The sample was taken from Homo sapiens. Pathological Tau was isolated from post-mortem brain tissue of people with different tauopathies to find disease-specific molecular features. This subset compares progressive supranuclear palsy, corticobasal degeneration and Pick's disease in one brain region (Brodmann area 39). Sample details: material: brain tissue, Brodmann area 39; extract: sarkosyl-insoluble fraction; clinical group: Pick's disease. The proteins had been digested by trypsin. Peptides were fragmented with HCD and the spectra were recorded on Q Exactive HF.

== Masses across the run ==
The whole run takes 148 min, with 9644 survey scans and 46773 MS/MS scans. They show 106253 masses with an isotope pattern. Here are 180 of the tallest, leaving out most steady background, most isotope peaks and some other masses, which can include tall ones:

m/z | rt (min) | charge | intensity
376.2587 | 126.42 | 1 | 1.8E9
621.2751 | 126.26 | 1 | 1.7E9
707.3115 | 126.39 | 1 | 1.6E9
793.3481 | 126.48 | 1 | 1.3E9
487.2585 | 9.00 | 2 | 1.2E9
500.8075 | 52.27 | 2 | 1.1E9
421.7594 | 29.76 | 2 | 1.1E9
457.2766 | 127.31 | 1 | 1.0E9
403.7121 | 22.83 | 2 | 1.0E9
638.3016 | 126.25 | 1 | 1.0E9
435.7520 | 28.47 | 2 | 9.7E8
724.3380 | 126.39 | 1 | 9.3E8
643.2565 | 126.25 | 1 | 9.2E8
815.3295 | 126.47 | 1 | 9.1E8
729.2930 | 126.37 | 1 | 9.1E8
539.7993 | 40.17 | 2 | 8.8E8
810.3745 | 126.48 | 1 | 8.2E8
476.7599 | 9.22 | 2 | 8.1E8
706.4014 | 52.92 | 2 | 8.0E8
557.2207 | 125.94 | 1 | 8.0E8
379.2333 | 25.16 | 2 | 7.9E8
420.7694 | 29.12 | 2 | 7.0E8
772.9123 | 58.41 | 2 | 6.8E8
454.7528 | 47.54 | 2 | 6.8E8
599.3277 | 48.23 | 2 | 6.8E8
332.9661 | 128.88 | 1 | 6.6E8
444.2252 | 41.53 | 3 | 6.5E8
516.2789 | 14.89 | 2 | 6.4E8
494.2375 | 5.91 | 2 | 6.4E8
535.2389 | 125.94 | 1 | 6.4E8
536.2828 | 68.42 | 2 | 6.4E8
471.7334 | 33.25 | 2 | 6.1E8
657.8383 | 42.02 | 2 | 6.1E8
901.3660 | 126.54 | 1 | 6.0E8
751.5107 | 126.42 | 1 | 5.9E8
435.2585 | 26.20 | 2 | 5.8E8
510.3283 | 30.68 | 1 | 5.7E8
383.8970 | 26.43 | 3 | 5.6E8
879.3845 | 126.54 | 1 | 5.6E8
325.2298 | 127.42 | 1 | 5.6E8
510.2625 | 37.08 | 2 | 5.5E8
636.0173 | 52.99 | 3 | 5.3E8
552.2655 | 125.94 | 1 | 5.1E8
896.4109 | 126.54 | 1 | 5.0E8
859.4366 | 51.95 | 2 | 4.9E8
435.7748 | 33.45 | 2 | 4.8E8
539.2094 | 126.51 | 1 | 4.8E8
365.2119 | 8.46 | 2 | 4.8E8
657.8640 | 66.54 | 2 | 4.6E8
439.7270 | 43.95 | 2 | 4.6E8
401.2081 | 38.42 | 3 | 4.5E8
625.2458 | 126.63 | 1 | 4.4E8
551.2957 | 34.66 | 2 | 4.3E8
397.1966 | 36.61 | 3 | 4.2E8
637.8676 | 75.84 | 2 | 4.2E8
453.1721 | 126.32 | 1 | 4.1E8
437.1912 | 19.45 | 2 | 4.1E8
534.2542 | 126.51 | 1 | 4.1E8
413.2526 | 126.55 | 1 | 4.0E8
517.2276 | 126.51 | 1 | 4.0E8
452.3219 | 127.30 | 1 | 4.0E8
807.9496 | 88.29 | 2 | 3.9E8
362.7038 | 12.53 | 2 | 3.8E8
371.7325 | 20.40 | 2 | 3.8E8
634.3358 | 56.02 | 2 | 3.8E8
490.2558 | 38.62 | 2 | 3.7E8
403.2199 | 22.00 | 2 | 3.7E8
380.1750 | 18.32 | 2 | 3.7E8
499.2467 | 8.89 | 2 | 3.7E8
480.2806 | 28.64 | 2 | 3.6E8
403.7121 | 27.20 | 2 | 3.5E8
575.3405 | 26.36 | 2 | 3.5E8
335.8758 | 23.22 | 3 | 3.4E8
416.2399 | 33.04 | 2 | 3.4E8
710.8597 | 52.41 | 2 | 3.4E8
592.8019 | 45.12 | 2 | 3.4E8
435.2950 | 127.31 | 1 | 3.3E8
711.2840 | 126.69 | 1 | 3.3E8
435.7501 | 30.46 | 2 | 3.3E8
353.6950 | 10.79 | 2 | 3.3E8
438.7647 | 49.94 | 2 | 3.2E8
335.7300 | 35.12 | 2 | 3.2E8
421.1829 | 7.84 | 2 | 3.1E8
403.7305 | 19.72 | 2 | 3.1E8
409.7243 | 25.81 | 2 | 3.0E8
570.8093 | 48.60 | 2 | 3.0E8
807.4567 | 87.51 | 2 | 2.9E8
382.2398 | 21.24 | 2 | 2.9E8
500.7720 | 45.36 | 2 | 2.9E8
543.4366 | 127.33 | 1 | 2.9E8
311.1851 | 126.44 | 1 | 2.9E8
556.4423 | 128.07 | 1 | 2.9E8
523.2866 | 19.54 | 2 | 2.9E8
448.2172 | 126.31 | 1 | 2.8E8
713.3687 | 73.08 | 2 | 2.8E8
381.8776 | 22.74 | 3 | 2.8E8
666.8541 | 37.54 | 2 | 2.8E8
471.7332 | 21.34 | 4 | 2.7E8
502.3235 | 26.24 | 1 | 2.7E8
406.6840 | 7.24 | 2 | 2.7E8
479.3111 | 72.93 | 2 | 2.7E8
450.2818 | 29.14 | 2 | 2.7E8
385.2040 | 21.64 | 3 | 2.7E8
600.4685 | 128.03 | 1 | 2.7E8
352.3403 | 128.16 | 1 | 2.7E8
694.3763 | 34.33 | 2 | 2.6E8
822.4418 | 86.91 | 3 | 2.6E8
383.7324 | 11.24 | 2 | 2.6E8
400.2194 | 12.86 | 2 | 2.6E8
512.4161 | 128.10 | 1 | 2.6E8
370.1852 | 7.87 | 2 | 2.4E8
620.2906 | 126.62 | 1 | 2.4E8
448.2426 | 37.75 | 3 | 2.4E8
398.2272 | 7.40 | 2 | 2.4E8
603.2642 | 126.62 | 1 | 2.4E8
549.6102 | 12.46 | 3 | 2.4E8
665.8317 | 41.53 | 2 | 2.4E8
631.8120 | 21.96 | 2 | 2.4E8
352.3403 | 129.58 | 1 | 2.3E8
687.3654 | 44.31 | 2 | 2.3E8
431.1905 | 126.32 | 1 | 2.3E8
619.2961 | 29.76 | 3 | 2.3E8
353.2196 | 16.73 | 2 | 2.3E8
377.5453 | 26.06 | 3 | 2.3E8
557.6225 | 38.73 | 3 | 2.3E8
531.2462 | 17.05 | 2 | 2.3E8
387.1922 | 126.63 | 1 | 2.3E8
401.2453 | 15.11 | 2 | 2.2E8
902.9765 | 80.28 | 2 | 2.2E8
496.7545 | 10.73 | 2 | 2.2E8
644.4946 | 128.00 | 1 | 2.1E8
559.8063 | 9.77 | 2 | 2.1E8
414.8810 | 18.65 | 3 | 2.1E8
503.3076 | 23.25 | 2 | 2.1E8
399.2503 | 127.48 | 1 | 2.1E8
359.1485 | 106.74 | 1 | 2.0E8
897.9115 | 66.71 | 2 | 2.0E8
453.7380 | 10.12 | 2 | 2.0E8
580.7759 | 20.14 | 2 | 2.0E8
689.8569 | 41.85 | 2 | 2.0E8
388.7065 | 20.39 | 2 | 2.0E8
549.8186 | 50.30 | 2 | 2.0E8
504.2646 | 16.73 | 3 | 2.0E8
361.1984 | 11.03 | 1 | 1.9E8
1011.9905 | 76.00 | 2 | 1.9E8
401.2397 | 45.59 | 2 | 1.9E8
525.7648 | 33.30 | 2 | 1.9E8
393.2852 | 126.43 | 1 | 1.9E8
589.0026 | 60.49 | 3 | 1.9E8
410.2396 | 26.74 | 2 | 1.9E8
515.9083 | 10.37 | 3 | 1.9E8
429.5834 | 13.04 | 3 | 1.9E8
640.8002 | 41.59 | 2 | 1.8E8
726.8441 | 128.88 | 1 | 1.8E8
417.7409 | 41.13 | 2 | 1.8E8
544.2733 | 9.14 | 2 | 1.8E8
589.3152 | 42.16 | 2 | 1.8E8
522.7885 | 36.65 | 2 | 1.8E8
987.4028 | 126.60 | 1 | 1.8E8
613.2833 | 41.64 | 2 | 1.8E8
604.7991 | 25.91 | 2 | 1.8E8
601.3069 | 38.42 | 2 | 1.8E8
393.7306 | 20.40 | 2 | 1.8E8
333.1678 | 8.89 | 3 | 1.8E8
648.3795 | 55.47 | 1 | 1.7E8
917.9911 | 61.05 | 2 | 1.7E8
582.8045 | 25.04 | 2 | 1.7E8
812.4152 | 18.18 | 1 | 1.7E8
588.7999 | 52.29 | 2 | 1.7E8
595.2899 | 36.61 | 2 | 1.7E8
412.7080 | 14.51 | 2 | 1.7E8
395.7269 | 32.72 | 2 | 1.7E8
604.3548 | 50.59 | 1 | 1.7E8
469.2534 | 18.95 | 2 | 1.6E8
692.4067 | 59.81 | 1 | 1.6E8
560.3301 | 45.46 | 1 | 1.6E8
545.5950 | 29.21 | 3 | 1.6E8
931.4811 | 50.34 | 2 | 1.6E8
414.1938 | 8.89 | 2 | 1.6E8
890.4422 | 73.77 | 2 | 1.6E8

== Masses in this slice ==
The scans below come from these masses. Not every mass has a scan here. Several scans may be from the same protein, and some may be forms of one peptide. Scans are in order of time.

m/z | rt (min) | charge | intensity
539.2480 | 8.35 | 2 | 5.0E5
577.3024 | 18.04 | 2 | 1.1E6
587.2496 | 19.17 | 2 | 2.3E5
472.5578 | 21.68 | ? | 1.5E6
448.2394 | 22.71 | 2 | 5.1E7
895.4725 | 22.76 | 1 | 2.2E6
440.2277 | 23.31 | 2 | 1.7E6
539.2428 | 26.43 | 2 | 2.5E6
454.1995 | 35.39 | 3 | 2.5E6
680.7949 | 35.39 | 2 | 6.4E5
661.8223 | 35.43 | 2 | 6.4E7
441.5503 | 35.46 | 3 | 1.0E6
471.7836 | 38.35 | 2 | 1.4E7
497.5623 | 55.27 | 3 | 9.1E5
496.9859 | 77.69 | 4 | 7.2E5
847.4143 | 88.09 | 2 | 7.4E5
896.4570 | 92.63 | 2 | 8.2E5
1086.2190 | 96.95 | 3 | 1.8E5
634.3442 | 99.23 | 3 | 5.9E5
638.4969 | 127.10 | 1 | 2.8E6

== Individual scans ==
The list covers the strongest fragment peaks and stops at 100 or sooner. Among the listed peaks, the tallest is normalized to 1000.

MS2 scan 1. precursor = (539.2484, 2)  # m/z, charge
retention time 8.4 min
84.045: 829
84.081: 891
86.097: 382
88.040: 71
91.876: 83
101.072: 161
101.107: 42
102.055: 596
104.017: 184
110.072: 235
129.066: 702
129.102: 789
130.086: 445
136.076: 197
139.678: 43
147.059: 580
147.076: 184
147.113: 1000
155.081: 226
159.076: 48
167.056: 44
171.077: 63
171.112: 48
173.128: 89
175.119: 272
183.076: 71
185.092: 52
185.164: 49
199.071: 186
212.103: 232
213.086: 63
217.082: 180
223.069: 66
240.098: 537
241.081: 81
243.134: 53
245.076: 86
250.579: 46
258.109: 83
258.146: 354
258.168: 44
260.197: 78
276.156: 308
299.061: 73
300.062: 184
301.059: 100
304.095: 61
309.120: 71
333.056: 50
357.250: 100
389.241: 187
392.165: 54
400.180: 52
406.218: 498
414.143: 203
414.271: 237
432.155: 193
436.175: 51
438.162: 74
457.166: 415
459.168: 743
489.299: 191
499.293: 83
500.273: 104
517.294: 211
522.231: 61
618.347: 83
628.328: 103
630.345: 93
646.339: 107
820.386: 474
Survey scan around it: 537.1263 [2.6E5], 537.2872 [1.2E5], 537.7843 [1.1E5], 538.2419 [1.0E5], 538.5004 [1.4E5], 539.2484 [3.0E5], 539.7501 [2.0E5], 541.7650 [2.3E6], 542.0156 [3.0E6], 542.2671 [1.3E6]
Leading candidate: EQC(pam)EQLEK
How sure: high
Protein: Cytochrome b-c1 complex subunit 6-like, mitochondrial (UQCRHL, A0A096LP55) (or a close relative)
Fragment matches: 84.045: E-H2O immonium; 84.081: K-NH3 immonium; 86.097: L/I immonium; 101.072: Q immonium; 101.107: K immonium; 102.055: a1+; 129.102: y1-H2O+; 130.086: y1-NH3+; 147.113: y1+; 240.098: b2-H2O+; 241.081: b2-NH3+; 258.109: b2+; 258.146: y2-H2O+; 276.156: y2+; 389.241: y3+; 414.143: b3-H2O+; 432.155: b3+; 499.293: y4-H2O+; 500.273: y4-NH3+; 517.294: y4+; 628.328: y5-H2O+; 646.339: y5+; 820.386: y6+

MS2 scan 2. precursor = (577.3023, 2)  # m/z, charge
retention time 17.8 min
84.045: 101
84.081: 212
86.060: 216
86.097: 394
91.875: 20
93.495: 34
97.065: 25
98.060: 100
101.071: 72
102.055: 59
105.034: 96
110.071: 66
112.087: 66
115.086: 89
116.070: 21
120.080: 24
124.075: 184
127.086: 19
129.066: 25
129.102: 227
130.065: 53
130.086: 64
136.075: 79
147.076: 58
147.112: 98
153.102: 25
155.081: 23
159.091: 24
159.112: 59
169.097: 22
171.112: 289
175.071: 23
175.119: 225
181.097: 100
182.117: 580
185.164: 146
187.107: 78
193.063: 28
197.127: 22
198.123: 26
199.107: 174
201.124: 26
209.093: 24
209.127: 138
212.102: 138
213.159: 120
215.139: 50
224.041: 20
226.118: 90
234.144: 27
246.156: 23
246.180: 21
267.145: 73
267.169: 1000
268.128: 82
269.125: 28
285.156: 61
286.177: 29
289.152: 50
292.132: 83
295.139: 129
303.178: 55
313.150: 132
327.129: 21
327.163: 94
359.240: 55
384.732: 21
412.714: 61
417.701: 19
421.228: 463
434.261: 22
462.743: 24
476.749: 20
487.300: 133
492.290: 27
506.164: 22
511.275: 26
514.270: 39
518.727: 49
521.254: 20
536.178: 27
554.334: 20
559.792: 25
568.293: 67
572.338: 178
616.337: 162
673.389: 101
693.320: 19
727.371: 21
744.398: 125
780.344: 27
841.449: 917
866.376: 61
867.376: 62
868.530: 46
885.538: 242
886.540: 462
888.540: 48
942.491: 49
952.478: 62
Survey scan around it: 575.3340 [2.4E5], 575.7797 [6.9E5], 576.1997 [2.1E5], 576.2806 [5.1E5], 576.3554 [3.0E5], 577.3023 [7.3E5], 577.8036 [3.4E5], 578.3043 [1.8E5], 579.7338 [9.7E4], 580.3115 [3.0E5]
Leading candidate: GGPTPQEAIQR
How sure: high
Protein: Charged multivesicular body protein 4b (CHMP4B, Q9H444)
Fragment matches: 84.045: E-H2O immonium; 86.097: L/I immonium; 101.071: Q immonium; 102.055: E immonium; 112.087: R-NH3 immonium; 175.119: y1+; 212.102: b3+; 285.156: a4+; 295.139: b4-H2O+; 303.178: y2+; 313.150: b4+; 327.163: int. TPQ; 412.714: y7-NH3++; 421.228: y7++; 462.743: y8-H2O++; 487.300: y4+; 511.275: y9-H2O++; 568.293: precursor-H2O++; 616.337: y5+; 727.371: y6-NH3+; 744.398: y6+; 841.449: y7+; 942.491: y8+

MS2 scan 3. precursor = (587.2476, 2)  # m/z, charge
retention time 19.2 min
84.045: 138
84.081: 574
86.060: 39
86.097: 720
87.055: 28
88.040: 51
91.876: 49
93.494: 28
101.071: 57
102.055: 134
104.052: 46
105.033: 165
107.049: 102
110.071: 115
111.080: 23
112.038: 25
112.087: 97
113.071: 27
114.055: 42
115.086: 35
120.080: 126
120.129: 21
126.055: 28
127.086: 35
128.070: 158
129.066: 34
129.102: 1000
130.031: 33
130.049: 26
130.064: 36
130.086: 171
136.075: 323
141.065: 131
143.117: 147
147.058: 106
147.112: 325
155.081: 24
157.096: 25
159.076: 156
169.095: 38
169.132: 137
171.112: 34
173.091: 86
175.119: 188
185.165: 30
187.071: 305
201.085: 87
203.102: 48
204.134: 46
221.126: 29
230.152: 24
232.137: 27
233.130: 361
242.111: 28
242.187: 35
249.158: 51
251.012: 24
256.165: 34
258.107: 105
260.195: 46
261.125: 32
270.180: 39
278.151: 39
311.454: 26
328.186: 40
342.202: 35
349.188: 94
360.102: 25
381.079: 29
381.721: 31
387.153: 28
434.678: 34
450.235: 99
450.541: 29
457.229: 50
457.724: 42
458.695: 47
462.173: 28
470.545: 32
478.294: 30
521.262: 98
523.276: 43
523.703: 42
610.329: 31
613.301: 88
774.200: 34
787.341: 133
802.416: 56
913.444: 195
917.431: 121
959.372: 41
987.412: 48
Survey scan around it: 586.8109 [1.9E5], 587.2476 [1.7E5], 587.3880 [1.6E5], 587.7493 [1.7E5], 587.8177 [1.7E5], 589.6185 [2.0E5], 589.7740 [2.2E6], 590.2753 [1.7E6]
Leading candidate: ADAEC(pam)YTAMK
How sure: high
Protein: Erlin-2 (ERLIN2, O94905)
Fragment matches: 84.045: E-H2O immonium; 84.081: K-NH3 immonium; 88.040: D immonium; 102.055: E immonium; 104.052: M immonium; 129.102: y1-H2O+; 130.086: y1-NH3+; 136.075: Y immonium; 147.112: y1+; 159.076: a2+; 187.071: b2+; 258.107: b3+; 261.125: y2-NH3+; 278.151: y2+; 349.188: y3+; 387.153: b4+; 450.235: y4+; 458.695: y7++; 613.301: y5+; 787.341: y6+; 987.412: y8+

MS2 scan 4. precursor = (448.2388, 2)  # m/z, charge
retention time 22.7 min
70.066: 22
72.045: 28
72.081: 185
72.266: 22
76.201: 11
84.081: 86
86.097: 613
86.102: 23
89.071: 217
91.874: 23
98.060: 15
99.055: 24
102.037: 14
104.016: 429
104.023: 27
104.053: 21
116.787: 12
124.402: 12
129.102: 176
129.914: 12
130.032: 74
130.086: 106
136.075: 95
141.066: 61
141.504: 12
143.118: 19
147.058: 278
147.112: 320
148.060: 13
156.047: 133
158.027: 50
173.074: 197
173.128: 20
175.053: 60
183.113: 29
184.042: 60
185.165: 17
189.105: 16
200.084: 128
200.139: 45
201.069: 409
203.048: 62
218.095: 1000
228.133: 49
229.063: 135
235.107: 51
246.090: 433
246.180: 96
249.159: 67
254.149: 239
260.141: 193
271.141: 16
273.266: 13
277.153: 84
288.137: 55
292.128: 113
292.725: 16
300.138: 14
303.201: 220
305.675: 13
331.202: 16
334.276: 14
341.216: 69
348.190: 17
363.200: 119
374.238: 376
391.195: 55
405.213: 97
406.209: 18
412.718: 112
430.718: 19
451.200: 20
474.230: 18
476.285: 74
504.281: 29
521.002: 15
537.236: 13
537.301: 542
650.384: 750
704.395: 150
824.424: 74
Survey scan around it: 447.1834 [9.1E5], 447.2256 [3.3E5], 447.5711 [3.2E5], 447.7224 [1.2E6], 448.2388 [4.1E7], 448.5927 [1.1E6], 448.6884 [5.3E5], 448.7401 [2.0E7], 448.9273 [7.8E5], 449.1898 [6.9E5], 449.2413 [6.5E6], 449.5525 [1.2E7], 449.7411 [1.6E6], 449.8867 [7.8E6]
Leading candidate: AC(pam)LYAGVK
How sure: high
Protein: Glutamine synthetase (GLUL, P15104)
Fragment matches: 72.081: V immonium; 84.081: K-NH3 immonium; 86.097: L/I immonium; 129.102: y1-H2O+; 130.086: y1-NH3+; 136.075: Y immonium; 147.112: y1+; 218.095: a2+; 228.133: int. AGV; 235.107: int. YA; 246.090: b2+; 246.180: y2+; 249.159: int. LY-CO; 260.141: int. C(pam)L-CO; 277.153: int. LY; 288.137: int. C(pam)L; 292.128: int. YAG; 303.201: y3+; 348.190: int. LYA; 374.238: y4+; 391.195: int. YAGV; 405.213: int. LYAG; 412.718: y7++; 451.200: int. C(pam)LY; 537.301: y5+; 650.384: y6+; 824.424: y7+

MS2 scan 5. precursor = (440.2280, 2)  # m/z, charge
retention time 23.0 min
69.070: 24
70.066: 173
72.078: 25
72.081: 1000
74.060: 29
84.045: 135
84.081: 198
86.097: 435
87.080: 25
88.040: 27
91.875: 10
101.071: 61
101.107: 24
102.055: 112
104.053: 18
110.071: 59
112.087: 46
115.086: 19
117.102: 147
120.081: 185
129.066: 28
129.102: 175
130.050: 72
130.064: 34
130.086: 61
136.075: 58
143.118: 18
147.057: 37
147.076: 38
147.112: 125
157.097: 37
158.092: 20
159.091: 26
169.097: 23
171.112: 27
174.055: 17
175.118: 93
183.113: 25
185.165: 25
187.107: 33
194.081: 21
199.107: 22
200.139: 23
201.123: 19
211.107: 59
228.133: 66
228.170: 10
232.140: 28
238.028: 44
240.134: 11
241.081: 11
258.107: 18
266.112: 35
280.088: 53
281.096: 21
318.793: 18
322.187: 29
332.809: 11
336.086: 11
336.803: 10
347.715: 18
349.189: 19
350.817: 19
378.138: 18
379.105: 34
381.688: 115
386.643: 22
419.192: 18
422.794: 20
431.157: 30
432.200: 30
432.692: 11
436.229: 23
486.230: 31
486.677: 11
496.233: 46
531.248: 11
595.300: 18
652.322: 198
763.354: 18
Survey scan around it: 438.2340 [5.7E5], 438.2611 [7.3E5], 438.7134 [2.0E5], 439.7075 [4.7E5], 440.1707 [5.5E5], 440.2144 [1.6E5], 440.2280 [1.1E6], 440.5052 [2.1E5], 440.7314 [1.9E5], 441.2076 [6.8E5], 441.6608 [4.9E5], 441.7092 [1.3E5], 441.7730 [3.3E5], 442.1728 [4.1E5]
Leading candidate: VQGVC(pam)FR
How sure: high
Protein: Acylphosphatase-2 (ACYP2, P14621)
Fragment matches: 72.081: V immonium; 84.045: Q-NH3 immonium; 101.071: Q immonium; 112.087: R-NH3 immonium; 120.081: F immonium; 158.092: y1-NH3+; 175.118: y1+; 200.139: a2+; 211.107: b2-NH3+; 228.133: b2+; 322.187: y2+; 496.233: y3+; 595.300: y4+; 652.322: y5+; 763.354: y6-NH3+

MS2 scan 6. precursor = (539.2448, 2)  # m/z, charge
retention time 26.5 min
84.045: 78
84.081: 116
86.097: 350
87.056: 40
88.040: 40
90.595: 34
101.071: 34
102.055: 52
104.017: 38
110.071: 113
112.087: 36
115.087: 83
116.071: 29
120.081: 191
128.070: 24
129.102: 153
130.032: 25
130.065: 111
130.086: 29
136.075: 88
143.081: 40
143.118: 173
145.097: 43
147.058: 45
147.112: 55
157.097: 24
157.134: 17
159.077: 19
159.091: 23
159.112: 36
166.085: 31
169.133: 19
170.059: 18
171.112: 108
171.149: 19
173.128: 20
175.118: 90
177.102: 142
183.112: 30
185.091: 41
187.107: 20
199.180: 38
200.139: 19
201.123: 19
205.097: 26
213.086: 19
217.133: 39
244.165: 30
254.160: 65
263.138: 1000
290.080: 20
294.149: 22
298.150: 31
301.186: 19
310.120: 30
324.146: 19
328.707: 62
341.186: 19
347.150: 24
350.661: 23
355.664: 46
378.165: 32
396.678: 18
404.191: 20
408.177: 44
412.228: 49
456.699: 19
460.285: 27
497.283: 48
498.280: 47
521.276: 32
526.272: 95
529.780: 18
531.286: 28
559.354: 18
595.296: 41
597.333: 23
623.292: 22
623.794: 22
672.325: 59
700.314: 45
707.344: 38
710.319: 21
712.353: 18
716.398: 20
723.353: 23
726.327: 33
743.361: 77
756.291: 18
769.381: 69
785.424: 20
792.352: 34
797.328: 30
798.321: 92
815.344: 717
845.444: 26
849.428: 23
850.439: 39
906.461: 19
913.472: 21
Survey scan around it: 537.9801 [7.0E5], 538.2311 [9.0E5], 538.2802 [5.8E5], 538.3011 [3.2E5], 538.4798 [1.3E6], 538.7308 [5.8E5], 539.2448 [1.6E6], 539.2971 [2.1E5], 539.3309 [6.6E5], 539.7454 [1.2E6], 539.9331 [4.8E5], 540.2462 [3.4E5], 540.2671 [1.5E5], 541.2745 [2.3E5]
Leading candidate: RPSANC(pam)DPF
How sure: high
Protein: Glutamine synthetase (GLUL, P15104)
Fragment matches: 87.056: N immonium; 88.040: D immonium; 112.087: R-NH3 immonium; 120.081: F immonium; 166.085: y1+; 254.160: b2+; 263.138: y2+; 350.661: b6++; 378.165: y3+; 408.177: b7++; 412.228: b4+; 456.699: b8++; 498.280: a5+; 526.272: b5+; 672.325: a6+; 700.314: b6+; 797.328: b7-H2O+; 798.321: b7-NH3+; 815.344: b7+

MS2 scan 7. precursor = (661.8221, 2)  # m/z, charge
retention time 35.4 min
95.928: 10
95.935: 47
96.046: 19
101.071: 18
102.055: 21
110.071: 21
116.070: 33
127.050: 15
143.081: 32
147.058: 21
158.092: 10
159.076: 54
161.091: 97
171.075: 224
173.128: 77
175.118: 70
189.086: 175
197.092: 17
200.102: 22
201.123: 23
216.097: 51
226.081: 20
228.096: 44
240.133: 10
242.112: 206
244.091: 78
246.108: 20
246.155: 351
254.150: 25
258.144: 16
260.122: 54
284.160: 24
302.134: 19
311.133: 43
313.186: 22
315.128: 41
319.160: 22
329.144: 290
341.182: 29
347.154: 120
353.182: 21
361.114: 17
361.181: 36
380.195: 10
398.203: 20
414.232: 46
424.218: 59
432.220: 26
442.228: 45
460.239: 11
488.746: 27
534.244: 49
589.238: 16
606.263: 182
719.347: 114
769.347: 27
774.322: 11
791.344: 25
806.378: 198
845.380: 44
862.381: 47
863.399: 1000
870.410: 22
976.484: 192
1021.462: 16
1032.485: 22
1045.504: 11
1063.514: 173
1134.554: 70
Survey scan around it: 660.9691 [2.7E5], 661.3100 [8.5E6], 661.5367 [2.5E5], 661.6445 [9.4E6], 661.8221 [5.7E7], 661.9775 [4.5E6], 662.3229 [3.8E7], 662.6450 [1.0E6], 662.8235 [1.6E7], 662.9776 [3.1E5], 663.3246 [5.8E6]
Leading candidate: TSASIGSLC(pam)ADAR
How sure: high
Protein: Myelin proteolipid protein (PLP1, P60201)
Fragment matches: 158.092: y1-NH3+; 159.076: int. SA; 161.091: a2+; 171.075: b2-H2O+; 173.128: int. SI-CO; 175.118: y1+; 189.086: b2+; 201.123: int. SI; 228.096: int. SAS-H2O; 240.133: int. SIG-H2O; 242.112: b3-H2O+; 246.108: int. SAS; 246.155: y2+; 258.144: int. SIG; 260.122: b3+; 319.160: a4+; 329.144: b4-H2O+; 347.154: b4+; 361.114: int. C(pam)AD; 361.181: y3+; 432.220: y4+; 442.228: b5-H2O+; 460.239: b5+; 488.746: y9++; 589.238: y5-NH3+; 606.263: y5+; 719.347: y6+; 806.378: y7+; 863.399: y8+; 976.484: y9+; 1045.504: y10-H2O+; 1063.514: y10+; 1134.554: y11+

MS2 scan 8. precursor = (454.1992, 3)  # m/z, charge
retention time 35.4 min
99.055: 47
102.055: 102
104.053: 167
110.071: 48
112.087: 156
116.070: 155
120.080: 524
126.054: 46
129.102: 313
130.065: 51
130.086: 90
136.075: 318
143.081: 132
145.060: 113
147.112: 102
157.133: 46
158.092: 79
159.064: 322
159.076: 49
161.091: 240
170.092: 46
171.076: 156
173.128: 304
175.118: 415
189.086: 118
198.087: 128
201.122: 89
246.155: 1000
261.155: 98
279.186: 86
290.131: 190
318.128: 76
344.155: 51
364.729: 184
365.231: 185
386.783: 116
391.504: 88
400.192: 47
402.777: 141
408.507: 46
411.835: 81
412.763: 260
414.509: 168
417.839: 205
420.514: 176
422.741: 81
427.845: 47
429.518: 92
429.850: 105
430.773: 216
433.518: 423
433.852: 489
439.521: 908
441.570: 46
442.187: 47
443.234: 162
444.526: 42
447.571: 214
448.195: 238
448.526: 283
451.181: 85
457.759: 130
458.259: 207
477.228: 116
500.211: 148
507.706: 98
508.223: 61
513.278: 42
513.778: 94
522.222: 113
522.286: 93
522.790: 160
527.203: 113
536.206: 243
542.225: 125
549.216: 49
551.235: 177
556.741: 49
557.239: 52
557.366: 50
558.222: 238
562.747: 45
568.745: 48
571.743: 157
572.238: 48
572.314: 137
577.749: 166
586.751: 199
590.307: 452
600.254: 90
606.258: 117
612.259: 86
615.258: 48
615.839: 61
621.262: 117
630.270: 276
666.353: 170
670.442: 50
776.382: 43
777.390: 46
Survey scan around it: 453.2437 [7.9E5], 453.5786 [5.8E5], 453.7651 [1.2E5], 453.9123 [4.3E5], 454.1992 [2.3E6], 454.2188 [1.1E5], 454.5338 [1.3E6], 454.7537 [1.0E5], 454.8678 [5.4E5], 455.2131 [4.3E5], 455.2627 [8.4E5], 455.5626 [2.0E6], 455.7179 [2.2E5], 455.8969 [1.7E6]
Compared with scan 7, the neutral mass is about 37.95 Da heavier. Recurring here: scan 7's b2+, y1+ and y2+.
Leading candidate: TSASIGSLC(pam)ADAR plus a calcium ion in place of two protons (+37.947 Da), site not determined
How sure: fairly high
Protein: Myelin proteolipid protein (PLP1, P60201)
Fragment matches: 112.087: R-NH3 immonium; 158.092: y1-NH3+; 161.091: a2+; 171.076: b2-H2O+; 175.118: y1+; 189.086: b2+; 246.155: y2+; 391.504: y11+++; 420.514: y12+++; 448.195: precursor-H2O+++; 448.526: precursor-NH3+++; 451.181: y8++; 542.225: y10-H2O++; 551.235: y10++; 577.749: y11-H2O++; 586.751: y11++; 621.262: y12-H2O++; 630.270: y12++

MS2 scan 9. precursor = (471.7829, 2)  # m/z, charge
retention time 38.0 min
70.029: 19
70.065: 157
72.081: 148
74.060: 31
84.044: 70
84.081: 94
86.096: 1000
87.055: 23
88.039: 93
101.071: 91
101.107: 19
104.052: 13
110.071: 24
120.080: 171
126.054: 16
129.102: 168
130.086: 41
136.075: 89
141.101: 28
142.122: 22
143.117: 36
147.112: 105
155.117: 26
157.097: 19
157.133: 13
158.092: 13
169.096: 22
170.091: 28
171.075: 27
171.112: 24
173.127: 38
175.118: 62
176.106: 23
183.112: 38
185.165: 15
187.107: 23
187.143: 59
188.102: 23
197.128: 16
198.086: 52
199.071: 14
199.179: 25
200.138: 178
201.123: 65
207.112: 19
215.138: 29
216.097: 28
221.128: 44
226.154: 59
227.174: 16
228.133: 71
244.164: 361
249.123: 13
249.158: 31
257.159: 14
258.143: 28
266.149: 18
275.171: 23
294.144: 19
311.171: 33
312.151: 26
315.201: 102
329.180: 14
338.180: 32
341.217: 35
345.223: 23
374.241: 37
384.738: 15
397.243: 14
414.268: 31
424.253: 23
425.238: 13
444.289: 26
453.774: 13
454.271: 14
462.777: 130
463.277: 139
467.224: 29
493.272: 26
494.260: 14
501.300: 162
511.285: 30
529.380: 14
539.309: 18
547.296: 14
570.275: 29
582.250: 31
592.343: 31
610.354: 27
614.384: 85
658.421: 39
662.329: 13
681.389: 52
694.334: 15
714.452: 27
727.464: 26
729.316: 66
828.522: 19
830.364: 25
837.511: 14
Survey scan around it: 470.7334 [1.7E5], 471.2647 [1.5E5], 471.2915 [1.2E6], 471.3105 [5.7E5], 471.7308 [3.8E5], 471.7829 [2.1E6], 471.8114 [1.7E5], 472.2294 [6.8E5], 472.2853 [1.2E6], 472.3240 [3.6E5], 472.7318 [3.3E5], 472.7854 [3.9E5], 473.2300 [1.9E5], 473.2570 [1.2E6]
Leading candidate: QSLLSVAPK
How sure: high
Protein: 4-aminobutyrate aminotransferase, mitochondrial (ABAT, P80404)
Fragment matches: 70.065: P immonium; 72.081: V immonium; 84.044: Q-NH3 immonium; 84.081: K-NH3 immonium; 86.096: L/I immonium; 101.071: a1+; 101.107: K immonium; 129.102: y1-H2O+; 130.086: y1-NH3+; 141.101: int. AP-CO; 143.117: int. VA-CO; 147.112: y1+; 169.096: int. AP; 171.112: int. VA; 173.127: int. SL-CO; 183.112: int. SL-H2O; 187.107: int. SV; 188.102: a2+; 198.086: b2-H2O+; 199.071: b2-NH3+; 199.179: int. LL-CO; 201.123: int. SL; 216.097: b2+; 226.154: y2-H2O+; 227.174: int. LL; 244.164: y2+; 258.143: int. SVA; 311.171: b3-H2O+; 312.151: b3-NH3+; 315.201: y3+; 329.180: b3+; 397.243: y4-NH3+; 414.268: y4+; 424.253: b4-H2O+; 425.238: b4-NH3+; 462.777: precursor-H2O++; 463.277: precursor-H2O++ isotope; 501.300: y5+; 511.285: b5-H2O+; 610.354: b6-H2O+; 614.384: y6+; 681.389: b7-H2O+; 727.464: y7+

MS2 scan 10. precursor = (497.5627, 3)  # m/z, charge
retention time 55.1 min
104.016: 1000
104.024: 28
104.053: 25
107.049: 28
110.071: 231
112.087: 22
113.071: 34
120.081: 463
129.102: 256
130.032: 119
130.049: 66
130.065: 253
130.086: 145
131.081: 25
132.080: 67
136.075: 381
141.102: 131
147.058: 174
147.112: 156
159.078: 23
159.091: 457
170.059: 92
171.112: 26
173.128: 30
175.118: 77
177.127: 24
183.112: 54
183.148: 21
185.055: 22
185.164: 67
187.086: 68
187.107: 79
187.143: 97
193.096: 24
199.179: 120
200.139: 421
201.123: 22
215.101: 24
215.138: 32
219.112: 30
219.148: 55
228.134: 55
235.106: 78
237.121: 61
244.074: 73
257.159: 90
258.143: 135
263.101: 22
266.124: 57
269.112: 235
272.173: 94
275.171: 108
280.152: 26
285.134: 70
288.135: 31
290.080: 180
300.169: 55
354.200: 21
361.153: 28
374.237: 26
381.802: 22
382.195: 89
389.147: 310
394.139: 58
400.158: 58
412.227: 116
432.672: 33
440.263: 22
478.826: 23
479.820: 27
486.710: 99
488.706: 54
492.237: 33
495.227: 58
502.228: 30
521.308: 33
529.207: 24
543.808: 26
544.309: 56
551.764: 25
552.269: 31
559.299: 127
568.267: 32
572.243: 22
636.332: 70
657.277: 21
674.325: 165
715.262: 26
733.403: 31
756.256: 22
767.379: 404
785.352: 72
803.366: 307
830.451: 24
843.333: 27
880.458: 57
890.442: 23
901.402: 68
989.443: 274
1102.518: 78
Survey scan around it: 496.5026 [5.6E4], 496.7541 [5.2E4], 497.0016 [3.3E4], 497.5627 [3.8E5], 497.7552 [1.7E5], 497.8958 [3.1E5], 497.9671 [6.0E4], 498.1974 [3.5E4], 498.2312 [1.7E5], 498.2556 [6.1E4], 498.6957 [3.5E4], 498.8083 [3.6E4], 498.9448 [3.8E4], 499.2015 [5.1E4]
Leading candidate: C(pam)DVLWEDFHQK
How sure: high
Protein: Amphiphysin (AMPH, P49418)
Fragment matches: 110.071: H immonium; 120.081: F immonium; 129.102: y1-H2O+; 130.086: y1-NH3+; 147.058: a1+; 147.112: y1+; 159.091: W immonium; 257.159: y2-H2O+; 258.143: y2-NH3+; 275.171: y2+; 280.152: y4++; 290.080: b2+; 361.153: a3+; 389.147: b3+; 400.158: int. DFH; 412.227: y3+; 486.710: y7-NH3++; 495.227: y7++; 502.228: b4+; 551.764: y8++; 552.269: y8++ isotope; 559.299: y4+; 674.325: y5+; 785.352: y6-H2O+; 803.366: y6+; 989.443: y7+; 1102.518: y8+

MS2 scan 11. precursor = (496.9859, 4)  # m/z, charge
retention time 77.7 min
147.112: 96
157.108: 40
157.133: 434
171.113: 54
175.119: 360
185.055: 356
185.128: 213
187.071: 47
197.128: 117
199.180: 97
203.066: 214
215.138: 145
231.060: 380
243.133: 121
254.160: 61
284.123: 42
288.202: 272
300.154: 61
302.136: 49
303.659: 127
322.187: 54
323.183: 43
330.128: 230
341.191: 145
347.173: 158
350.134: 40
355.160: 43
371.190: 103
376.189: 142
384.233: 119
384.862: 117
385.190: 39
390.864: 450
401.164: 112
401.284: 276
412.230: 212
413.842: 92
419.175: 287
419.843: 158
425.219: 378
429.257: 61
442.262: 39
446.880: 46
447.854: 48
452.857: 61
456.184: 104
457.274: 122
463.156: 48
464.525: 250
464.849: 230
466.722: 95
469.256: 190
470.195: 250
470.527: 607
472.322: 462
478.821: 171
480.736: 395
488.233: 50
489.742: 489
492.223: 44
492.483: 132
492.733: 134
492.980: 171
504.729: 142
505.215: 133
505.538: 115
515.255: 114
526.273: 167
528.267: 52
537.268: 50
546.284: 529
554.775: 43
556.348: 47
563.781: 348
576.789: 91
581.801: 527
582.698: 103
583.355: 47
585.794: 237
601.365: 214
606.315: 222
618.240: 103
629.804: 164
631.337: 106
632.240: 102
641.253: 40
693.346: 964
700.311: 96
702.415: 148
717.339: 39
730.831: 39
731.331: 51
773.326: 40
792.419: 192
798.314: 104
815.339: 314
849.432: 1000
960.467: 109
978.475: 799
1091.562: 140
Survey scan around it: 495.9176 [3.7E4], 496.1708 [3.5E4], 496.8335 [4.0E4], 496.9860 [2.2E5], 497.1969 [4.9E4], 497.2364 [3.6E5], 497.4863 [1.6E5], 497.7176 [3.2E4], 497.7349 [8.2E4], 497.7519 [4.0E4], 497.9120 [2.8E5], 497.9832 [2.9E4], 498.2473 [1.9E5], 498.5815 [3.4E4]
Leading candidate: not identified

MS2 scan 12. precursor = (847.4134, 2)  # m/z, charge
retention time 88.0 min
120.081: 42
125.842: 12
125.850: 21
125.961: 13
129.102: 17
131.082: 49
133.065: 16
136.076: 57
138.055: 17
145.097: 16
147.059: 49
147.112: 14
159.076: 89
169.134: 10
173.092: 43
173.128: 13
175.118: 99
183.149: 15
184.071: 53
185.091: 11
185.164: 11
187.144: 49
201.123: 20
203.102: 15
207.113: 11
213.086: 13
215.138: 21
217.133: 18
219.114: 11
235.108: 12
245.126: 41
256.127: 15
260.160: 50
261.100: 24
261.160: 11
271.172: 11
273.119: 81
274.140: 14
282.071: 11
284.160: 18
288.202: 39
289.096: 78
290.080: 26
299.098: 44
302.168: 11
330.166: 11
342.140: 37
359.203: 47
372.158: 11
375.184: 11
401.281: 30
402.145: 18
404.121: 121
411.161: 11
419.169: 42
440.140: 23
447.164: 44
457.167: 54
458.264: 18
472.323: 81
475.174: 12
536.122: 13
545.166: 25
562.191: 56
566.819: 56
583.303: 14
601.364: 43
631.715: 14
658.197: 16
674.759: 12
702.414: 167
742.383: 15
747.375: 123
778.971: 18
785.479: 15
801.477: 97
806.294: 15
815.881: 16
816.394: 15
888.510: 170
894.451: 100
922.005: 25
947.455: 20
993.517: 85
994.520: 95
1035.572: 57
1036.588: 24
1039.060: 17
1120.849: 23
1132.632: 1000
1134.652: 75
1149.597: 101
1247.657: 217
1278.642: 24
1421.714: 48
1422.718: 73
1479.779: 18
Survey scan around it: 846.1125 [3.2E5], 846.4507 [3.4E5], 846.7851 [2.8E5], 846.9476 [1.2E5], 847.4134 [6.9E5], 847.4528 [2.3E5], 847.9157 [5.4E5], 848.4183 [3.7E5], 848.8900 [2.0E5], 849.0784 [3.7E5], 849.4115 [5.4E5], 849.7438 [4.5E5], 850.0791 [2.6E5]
Leading candidate: SANC(pam)DPFSVTEALIR
How sure: high
Protein: Glutamine synthetase (GLUL, P15104)
Fragment matches: 120.081: F immonium; 131.082: a2+; 159.076: b2+; 173.128: int. VT-CO; 175.118: y1+; 185.091: int. DP-CO; 201.123: int. VT; 207.113: int. FS-CO; 213.086: int. DP; 235.108: int. FS; 245.126: a3+; 261.100: int. NC(pam)-CO; 271.172: y2-NH3+; 273.119: b3+; 288.202: y2+; 289.096: int. NC(pam); 290.080: int. C(pam)D; 330.166: int. VTE; 401.281: y3+; 404.121: int. NC(pam)D; 419.169: a4+; 447.164: b4+; 472.323: y4+; 545.166: b5-NH3+; 562.191: b5+; 566.819: y10++; 601.364: y5+; 702.414: y6+; 801.477: y7+; 888.510: y8+; 1035.572: y9+; 1132.632: y10+; 1247.657: y11+; 1421.714: y12+; 1422.718: y12+ isotope

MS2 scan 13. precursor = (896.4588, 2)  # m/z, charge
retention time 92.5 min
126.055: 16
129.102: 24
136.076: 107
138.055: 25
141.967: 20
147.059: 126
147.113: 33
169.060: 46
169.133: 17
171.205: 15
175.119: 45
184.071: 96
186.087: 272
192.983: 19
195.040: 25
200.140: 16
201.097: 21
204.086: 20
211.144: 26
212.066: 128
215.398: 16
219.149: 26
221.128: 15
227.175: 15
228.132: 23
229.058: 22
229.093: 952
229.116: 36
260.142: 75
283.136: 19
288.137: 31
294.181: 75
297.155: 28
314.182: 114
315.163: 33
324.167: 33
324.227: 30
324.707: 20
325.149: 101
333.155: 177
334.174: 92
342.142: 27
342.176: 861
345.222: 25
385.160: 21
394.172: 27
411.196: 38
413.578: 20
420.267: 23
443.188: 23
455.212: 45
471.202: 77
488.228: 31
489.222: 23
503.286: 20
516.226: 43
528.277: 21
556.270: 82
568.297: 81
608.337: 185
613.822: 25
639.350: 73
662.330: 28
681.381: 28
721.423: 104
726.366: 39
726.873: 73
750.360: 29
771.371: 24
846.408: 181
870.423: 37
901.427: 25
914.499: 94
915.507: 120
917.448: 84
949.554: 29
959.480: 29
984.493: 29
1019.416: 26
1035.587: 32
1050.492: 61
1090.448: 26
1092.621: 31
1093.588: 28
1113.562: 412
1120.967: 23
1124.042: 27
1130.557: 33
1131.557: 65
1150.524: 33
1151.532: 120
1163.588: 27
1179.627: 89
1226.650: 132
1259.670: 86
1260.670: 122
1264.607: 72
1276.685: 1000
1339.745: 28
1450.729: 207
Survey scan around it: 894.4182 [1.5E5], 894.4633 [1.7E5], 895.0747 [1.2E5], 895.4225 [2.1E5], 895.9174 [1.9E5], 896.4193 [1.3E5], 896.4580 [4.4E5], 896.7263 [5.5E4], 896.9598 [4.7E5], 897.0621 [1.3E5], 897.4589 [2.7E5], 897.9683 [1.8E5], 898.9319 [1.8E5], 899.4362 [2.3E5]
Leading candidate: NNLC(pam)PSGSNIISNLFK
How sure: high
Protein: CD81 antigen (CD81, P60033)
Fragment matches: 129.102: y1-H2O+; 147.113: y1+; 200.140: int. NL-CO; 201.097: a2+; 212.066: b2-NH3+; 227.175: int. II; 228.132: int. NL; 229.093: b2+; 260.142: int. LC(pam)-CO; 288.137: int. LC(pam); 294.181: y2+; 314.182: a3+; 324.167: b3-H2O+; 325.149: b3-NH3+; 342.176: b3+; 443.188: int. PSGSN; 488.228: a4+; 516.226: b4+; 556.270: int. PSGSNI; 608.337: y5+; 721.423: y6+; 1035.587: y9+; 1092.621: y10+; 1179.627: y11+; 1259.670: y12-NH3+; 1260.670: y12-NH3+ isotope; 1276.685: y12+; 1450.729: y13+

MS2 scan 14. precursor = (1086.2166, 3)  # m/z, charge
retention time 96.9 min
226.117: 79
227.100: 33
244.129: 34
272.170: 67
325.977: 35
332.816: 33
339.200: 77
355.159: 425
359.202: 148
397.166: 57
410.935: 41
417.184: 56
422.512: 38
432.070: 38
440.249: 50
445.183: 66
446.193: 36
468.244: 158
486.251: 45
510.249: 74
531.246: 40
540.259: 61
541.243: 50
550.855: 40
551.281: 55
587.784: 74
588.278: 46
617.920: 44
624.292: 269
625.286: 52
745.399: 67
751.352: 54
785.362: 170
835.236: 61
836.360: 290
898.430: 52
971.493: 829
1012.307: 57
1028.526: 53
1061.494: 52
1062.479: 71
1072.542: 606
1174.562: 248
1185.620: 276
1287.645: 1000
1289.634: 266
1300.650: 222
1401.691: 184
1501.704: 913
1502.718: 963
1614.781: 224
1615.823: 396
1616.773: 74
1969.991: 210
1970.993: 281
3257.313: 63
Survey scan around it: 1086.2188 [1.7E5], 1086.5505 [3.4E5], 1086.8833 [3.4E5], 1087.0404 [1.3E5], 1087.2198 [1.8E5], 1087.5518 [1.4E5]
Leading candidate: MQHLNPDPQLIPEQITTDITPEC(pam)LVSPR
How sure: high
Protein: Fermitin family homolog 2 (FERMT2, Q96AC1)
Fragment matches: 226.117: int. PQ; 227.100: int. PE; 272.170: y2+; 339.200: int. PQL; 355.159: int. PEQ; 359.202: y3+; 397.166: b3+; 468.244: int. IPEQ; 486.251: y8++; 510.249: b4+; 531.246: b9++; 551.281: int. PDPQL; 587.784: b10++; 624.292: b5+; 745.399: y6+; 836.360: b7+; 971.493: y8+; 1061.494: b9+; 1072.542: y9+; 1174.562: b10+; 1185.620: y10+; 1287.645: b11+; 1300.650: y11+; 1401.691: y12+; 1615.823: y14+; 1969.991: y17+; 1970.993: y17+ isotope

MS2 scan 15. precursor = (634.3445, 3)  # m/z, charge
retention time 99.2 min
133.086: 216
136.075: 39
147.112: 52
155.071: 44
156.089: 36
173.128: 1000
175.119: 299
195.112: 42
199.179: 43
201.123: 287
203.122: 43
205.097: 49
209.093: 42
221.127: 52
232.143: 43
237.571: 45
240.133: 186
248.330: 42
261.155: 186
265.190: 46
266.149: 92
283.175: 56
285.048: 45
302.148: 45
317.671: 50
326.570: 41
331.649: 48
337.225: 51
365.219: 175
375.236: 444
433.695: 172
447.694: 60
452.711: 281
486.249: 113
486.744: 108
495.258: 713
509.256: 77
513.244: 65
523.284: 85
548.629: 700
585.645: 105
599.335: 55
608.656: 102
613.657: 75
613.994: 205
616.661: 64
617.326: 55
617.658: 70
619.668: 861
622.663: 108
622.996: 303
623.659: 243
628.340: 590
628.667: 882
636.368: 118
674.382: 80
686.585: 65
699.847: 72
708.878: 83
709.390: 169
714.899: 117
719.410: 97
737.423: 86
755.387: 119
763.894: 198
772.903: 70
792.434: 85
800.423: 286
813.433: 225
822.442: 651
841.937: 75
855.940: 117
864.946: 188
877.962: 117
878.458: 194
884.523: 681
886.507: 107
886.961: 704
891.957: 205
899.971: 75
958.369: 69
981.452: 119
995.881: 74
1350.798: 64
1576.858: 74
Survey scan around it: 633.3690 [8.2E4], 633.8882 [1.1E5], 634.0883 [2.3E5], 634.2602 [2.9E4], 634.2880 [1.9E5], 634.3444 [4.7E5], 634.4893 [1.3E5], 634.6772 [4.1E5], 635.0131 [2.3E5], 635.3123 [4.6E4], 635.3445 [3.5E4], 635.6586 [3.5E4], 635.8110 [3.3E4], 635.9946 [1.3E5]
Leading candidate: no peptide assigned

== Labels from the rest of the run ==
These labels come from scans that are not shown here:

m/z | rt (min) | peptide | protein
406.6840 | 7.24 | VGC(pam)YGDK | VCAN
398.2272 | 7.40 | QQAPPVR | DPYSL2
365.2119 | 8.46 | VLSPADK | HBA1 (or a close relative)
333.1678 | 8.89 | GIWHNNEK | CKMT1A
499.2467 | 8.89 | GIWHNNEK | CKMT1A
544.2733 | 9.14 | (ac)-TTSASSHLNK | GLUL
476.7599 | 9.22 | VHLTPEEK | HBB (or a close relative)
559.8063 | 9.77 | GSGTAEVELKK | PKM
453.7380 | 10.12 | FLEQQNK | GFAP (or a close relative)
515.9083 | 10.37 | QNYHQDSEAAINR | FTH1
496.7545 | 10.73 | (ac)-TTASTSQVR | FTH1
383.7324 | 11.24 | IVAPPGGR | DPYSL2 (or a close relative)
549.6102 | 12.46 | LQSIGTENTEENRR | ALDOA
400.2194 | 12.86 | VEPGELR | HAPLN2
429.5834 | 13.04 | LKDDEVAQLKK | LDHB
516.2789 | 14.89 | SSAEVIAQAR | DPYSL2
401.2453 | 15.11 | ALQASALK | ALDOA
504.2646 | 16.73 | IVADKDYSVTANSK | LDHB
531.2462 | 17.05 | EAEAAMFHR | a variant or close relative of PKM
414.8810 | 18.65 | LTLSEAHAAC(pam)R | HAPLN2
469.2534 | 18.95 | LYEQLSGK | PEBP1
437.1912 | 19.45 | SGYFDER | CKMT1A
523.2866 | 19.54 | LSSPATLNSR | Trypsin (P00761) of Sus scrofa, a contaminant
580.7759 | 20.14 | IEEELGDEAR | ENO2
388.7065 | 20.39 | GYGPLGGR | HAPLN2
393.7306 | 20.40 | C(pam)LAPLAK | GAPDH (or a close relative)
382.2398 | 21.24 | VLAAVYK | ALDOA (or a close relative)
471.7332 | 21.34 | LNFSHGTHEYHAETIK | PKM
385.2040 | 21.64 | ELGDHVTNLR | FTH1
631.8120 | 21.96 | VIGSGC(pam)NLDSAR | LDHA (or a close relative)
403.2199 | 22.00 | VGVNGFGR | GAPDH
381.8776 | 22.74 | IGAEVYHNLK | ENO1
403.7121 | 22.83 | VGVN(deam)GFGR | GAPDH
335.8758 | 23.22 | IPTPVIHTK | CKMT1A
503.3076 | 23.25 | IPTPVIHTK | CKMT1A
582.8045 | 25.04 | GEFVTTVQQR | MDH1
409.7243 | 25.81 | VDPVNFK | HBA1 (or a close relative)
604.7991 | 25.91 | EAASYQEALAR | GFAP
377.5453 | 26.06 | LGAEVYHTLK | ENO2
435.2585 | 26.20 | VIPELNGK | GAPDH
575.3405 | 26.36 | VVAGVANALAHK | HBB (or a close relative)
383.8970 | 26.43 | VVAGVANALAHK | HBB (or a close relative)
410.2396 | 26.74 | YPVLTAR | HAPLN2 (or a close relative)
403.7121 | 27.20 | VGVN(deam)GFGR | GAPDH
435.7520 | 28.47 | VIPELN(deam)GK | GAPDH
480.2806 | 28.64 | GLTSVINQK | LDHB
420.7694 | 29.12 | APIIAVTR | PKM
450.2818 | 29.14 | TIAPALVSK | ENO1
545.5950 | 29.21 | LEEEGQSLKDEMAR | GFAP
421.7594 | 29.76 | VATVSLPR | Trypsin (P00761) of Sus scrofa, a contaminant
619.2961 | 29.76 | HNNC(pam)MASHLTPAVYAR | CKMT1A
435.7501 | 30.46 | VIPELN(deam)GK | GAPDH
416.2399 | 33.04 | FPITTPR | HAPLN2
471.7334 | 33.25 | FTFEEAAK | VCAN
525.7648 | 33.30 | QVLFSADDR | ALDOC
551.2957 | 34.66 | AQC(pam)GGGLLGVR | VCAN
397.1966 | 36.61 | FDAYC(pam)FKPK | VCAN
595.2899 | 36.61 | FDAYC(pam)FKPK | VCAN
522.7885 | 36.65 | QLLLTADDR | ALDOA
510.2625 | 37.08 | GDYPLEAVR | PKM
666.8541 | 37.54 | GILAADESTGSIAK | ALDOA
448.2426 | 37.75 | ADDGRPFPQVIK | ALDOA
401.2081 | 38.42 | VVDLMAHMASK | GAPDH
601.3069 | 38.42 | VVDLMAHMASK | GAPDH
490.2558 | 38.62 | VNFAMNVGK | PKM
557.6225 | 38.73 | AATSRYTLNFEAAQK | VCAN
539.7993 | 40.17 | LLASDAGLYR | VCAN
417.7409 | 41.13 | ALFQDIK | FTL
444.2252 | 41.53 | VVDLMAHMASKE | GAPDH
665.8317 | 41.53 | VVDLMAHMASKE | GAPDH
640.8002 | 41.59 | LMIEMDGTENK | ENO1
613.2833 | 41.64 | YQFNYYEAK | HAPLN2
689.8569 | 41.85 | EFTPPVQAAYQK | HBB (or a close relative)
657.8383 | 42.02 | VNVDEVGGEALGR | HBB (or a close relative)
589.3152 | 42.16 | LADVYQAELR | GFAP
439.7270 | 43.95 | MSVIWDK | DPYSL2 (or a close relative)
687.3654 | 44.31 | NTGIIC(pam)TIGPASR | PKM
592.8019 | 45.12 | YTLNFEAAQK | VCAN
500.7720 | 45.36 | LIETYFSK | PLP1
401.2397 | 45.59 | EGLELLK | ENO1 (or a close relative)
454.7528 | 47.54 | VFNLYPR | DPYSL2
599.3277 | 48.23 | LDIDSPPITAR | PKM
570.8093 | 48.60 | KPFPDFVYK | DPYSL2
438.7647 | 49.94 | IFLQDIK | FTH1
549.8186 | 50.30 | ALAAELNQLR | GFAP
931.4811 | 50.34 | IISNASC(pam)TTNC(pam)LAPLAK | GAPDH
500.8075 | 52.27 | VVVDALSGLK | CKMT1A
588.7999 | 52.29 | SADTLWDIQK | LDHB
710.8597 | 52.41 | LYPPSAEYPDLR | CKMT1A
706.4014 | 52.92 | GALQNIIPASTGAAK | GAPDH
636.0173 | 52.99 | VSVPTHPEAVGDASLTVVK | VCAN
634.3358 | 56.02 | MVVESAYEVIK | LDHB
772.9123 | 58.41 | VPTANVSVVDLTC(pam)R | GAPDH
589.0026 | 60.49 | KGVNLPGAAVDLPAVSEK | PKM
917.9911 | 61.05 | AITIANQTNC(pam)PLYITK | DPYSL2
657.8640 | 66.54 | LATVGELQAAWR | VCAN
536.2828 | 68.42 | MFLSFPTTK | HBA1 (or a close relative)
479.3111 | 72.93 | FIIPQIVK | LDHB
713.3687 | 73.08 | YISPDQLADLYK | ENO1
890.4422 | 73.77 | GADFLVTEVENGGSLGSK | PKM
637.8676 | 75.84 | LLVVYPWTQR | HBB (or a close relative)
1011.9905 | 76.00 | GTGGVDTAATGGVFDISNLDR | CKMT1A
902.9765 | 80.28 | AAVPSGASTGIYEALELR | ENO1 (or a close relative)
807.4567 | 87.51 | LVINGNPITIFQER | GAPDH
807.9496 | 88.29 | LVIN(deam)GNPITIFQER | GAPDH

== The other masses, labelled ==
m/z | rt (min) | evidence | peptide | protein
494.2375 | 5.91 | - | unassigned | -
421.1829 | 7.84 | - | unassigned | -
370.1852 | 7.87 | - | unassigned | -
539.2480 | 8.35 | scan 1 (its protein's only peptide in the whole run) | EQC(pam)EQLEK | UQCRHL (or a close relative) (rests on one peptide)
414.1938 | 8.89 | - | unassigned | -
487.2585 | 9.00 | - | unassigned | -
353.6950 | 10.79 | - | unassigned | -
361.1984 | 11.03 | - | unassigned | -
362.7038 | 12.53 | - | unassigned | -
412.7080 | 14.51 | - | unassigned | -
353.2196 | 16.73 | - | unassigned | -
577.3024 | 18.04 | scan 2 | GGPTPQEAIQR | CHMP4B
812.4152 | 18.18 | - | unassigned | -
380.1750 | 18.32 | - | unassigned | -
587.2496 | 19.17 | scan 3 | ADAEC(pam)YTAMK | ERLIN2
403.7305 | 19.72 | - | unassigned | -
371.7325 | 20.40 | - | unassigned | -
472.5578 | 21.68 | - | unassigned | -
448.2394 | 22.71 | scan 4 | AC(pam)LYAGVK | GLUL
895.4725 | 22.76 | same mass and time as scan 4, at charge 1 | AC(pam)LYAGVK | GLUL
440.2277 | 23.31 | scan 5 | VQGVC(pam)FR | ACYP2
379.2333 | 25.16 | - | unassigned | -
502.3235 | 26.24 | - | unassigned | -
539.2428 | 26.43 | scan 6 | RPSANC(pam)DPF | GLUL
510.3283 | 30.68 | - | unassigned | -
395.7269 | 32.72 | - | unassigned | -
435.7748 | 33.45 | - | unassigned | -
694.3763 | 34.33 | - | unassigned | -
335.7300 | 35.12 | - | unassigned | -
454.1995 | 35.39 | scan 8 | TSASIGSLC(pam)ADAR and a calcium ion in place of two protons (+37.947 Da), position not fixed by the fragments | PLP1
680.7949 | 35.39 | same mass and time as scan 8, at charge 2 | TSASIGSLC(pam)ADAR with a calcium ion in place of two protons (+37.947 Da) (unlocalised) | PLP1
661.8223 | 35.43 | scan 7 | TSASIGSLC(pam)ADAR | PLP1
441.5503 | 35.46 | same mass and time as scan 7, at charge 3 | TSASIGSLC(pam)ADAR | PLP1
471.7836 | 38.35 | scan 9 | QSLLSVAPK | ABAT
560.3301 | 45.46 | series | probably a PEG-type polymer or detergent, one of a series 44.026 Da apart in neutral mass | -
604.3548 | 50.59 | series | probably a PEG-type polymer or detergent, one of a series 44.026 Da apart in neutral mass | -
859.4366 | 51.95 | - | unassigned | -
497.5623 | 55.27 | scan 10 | C(pam)DVLWEDFHQK | AMPH
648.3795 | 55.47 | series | probably a PEG-type polymer or detergent, one of a series 44.026 Da apart in neutral mass | -
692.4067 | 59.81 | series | probably a PEG-type polymer or detergent, one of a series 44.026 Da apart in neutral mass | -
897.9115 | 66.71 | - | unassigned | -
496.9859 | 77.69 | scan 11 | unassigned | -
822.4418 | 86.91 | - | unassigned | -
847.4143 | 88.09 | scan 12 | SANC(pam)DPFSVTEALIR | GLUL
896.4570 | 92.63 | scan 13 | NNLC(pam)PSGSNIISNLFK | CD81
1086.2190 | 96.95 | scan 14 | MQHLNPDPQLIPEQITTDITPEC(pam)LVSPR | FERMT2
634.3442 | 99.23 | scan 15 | unassigned | -
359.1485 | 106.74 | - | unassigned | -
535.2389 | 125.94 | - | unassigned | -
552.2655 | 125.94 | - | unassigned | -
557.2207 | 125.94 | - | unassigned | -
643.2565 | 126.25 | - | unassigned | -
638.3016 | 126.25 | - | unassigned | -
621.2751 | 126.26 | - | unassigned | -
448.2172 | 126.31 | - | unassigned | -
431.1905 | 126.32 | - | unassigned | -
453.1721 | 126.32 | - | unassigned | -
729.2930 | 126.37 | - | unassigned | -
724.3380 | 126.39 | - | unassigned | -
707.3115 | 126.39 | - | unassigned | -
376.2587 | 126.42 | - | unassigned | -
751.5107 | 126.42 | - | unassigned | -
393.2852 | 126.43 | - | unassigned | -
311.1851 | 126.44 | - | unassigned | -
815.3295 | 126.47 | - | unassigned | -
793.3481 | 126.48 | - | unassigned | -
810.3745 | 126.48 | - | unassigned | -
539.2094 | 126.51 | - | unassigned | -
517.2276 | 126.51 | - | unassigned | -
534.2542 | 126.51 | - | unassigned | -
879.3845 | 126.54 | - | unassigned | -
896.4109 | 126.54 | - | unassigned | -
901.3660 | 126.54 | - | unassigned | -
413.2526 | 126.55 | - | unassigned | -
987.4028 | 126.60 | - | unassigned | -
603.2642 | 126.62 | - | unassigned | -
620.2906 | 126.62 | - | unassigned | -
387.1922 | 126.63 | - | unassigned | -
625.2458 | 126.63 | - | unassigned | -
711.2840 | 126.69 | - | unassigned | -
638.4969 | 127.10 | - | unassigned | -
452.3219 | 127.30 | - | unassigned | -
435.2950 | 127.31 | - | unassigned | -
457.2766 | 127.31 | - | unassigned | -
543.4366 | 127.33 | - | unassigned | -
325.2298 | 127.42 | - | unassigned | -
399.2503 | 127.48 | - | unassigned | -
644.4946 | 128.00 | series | probably a PEG-type polymer or detergent, one of a series 44.026 Da apart in neutral mass | -
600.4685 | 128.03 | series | probably a PEG-type polymer or detergent, one of a series 44.026 Da apart in neutral mass | -
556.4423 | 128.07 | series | probably a PEG-type polymer or detergent, one of a series 44.026 Da apart in neutral mass | -
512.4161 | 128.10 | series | probably a PEG-type polymer or detergent, one of a series 44.026 Da apart in neutral mass | -
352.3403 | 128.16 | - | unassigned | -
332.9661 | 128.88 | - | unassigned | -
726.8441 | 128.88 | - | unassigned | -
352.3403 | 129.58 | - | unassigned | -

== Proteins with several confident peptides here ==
- Scans 4, 6 and 12: 3 peptides of Glutamine synthetase (GLUL, P15104). These scans cover residues 182-189 and 341-357 of its 373 residues.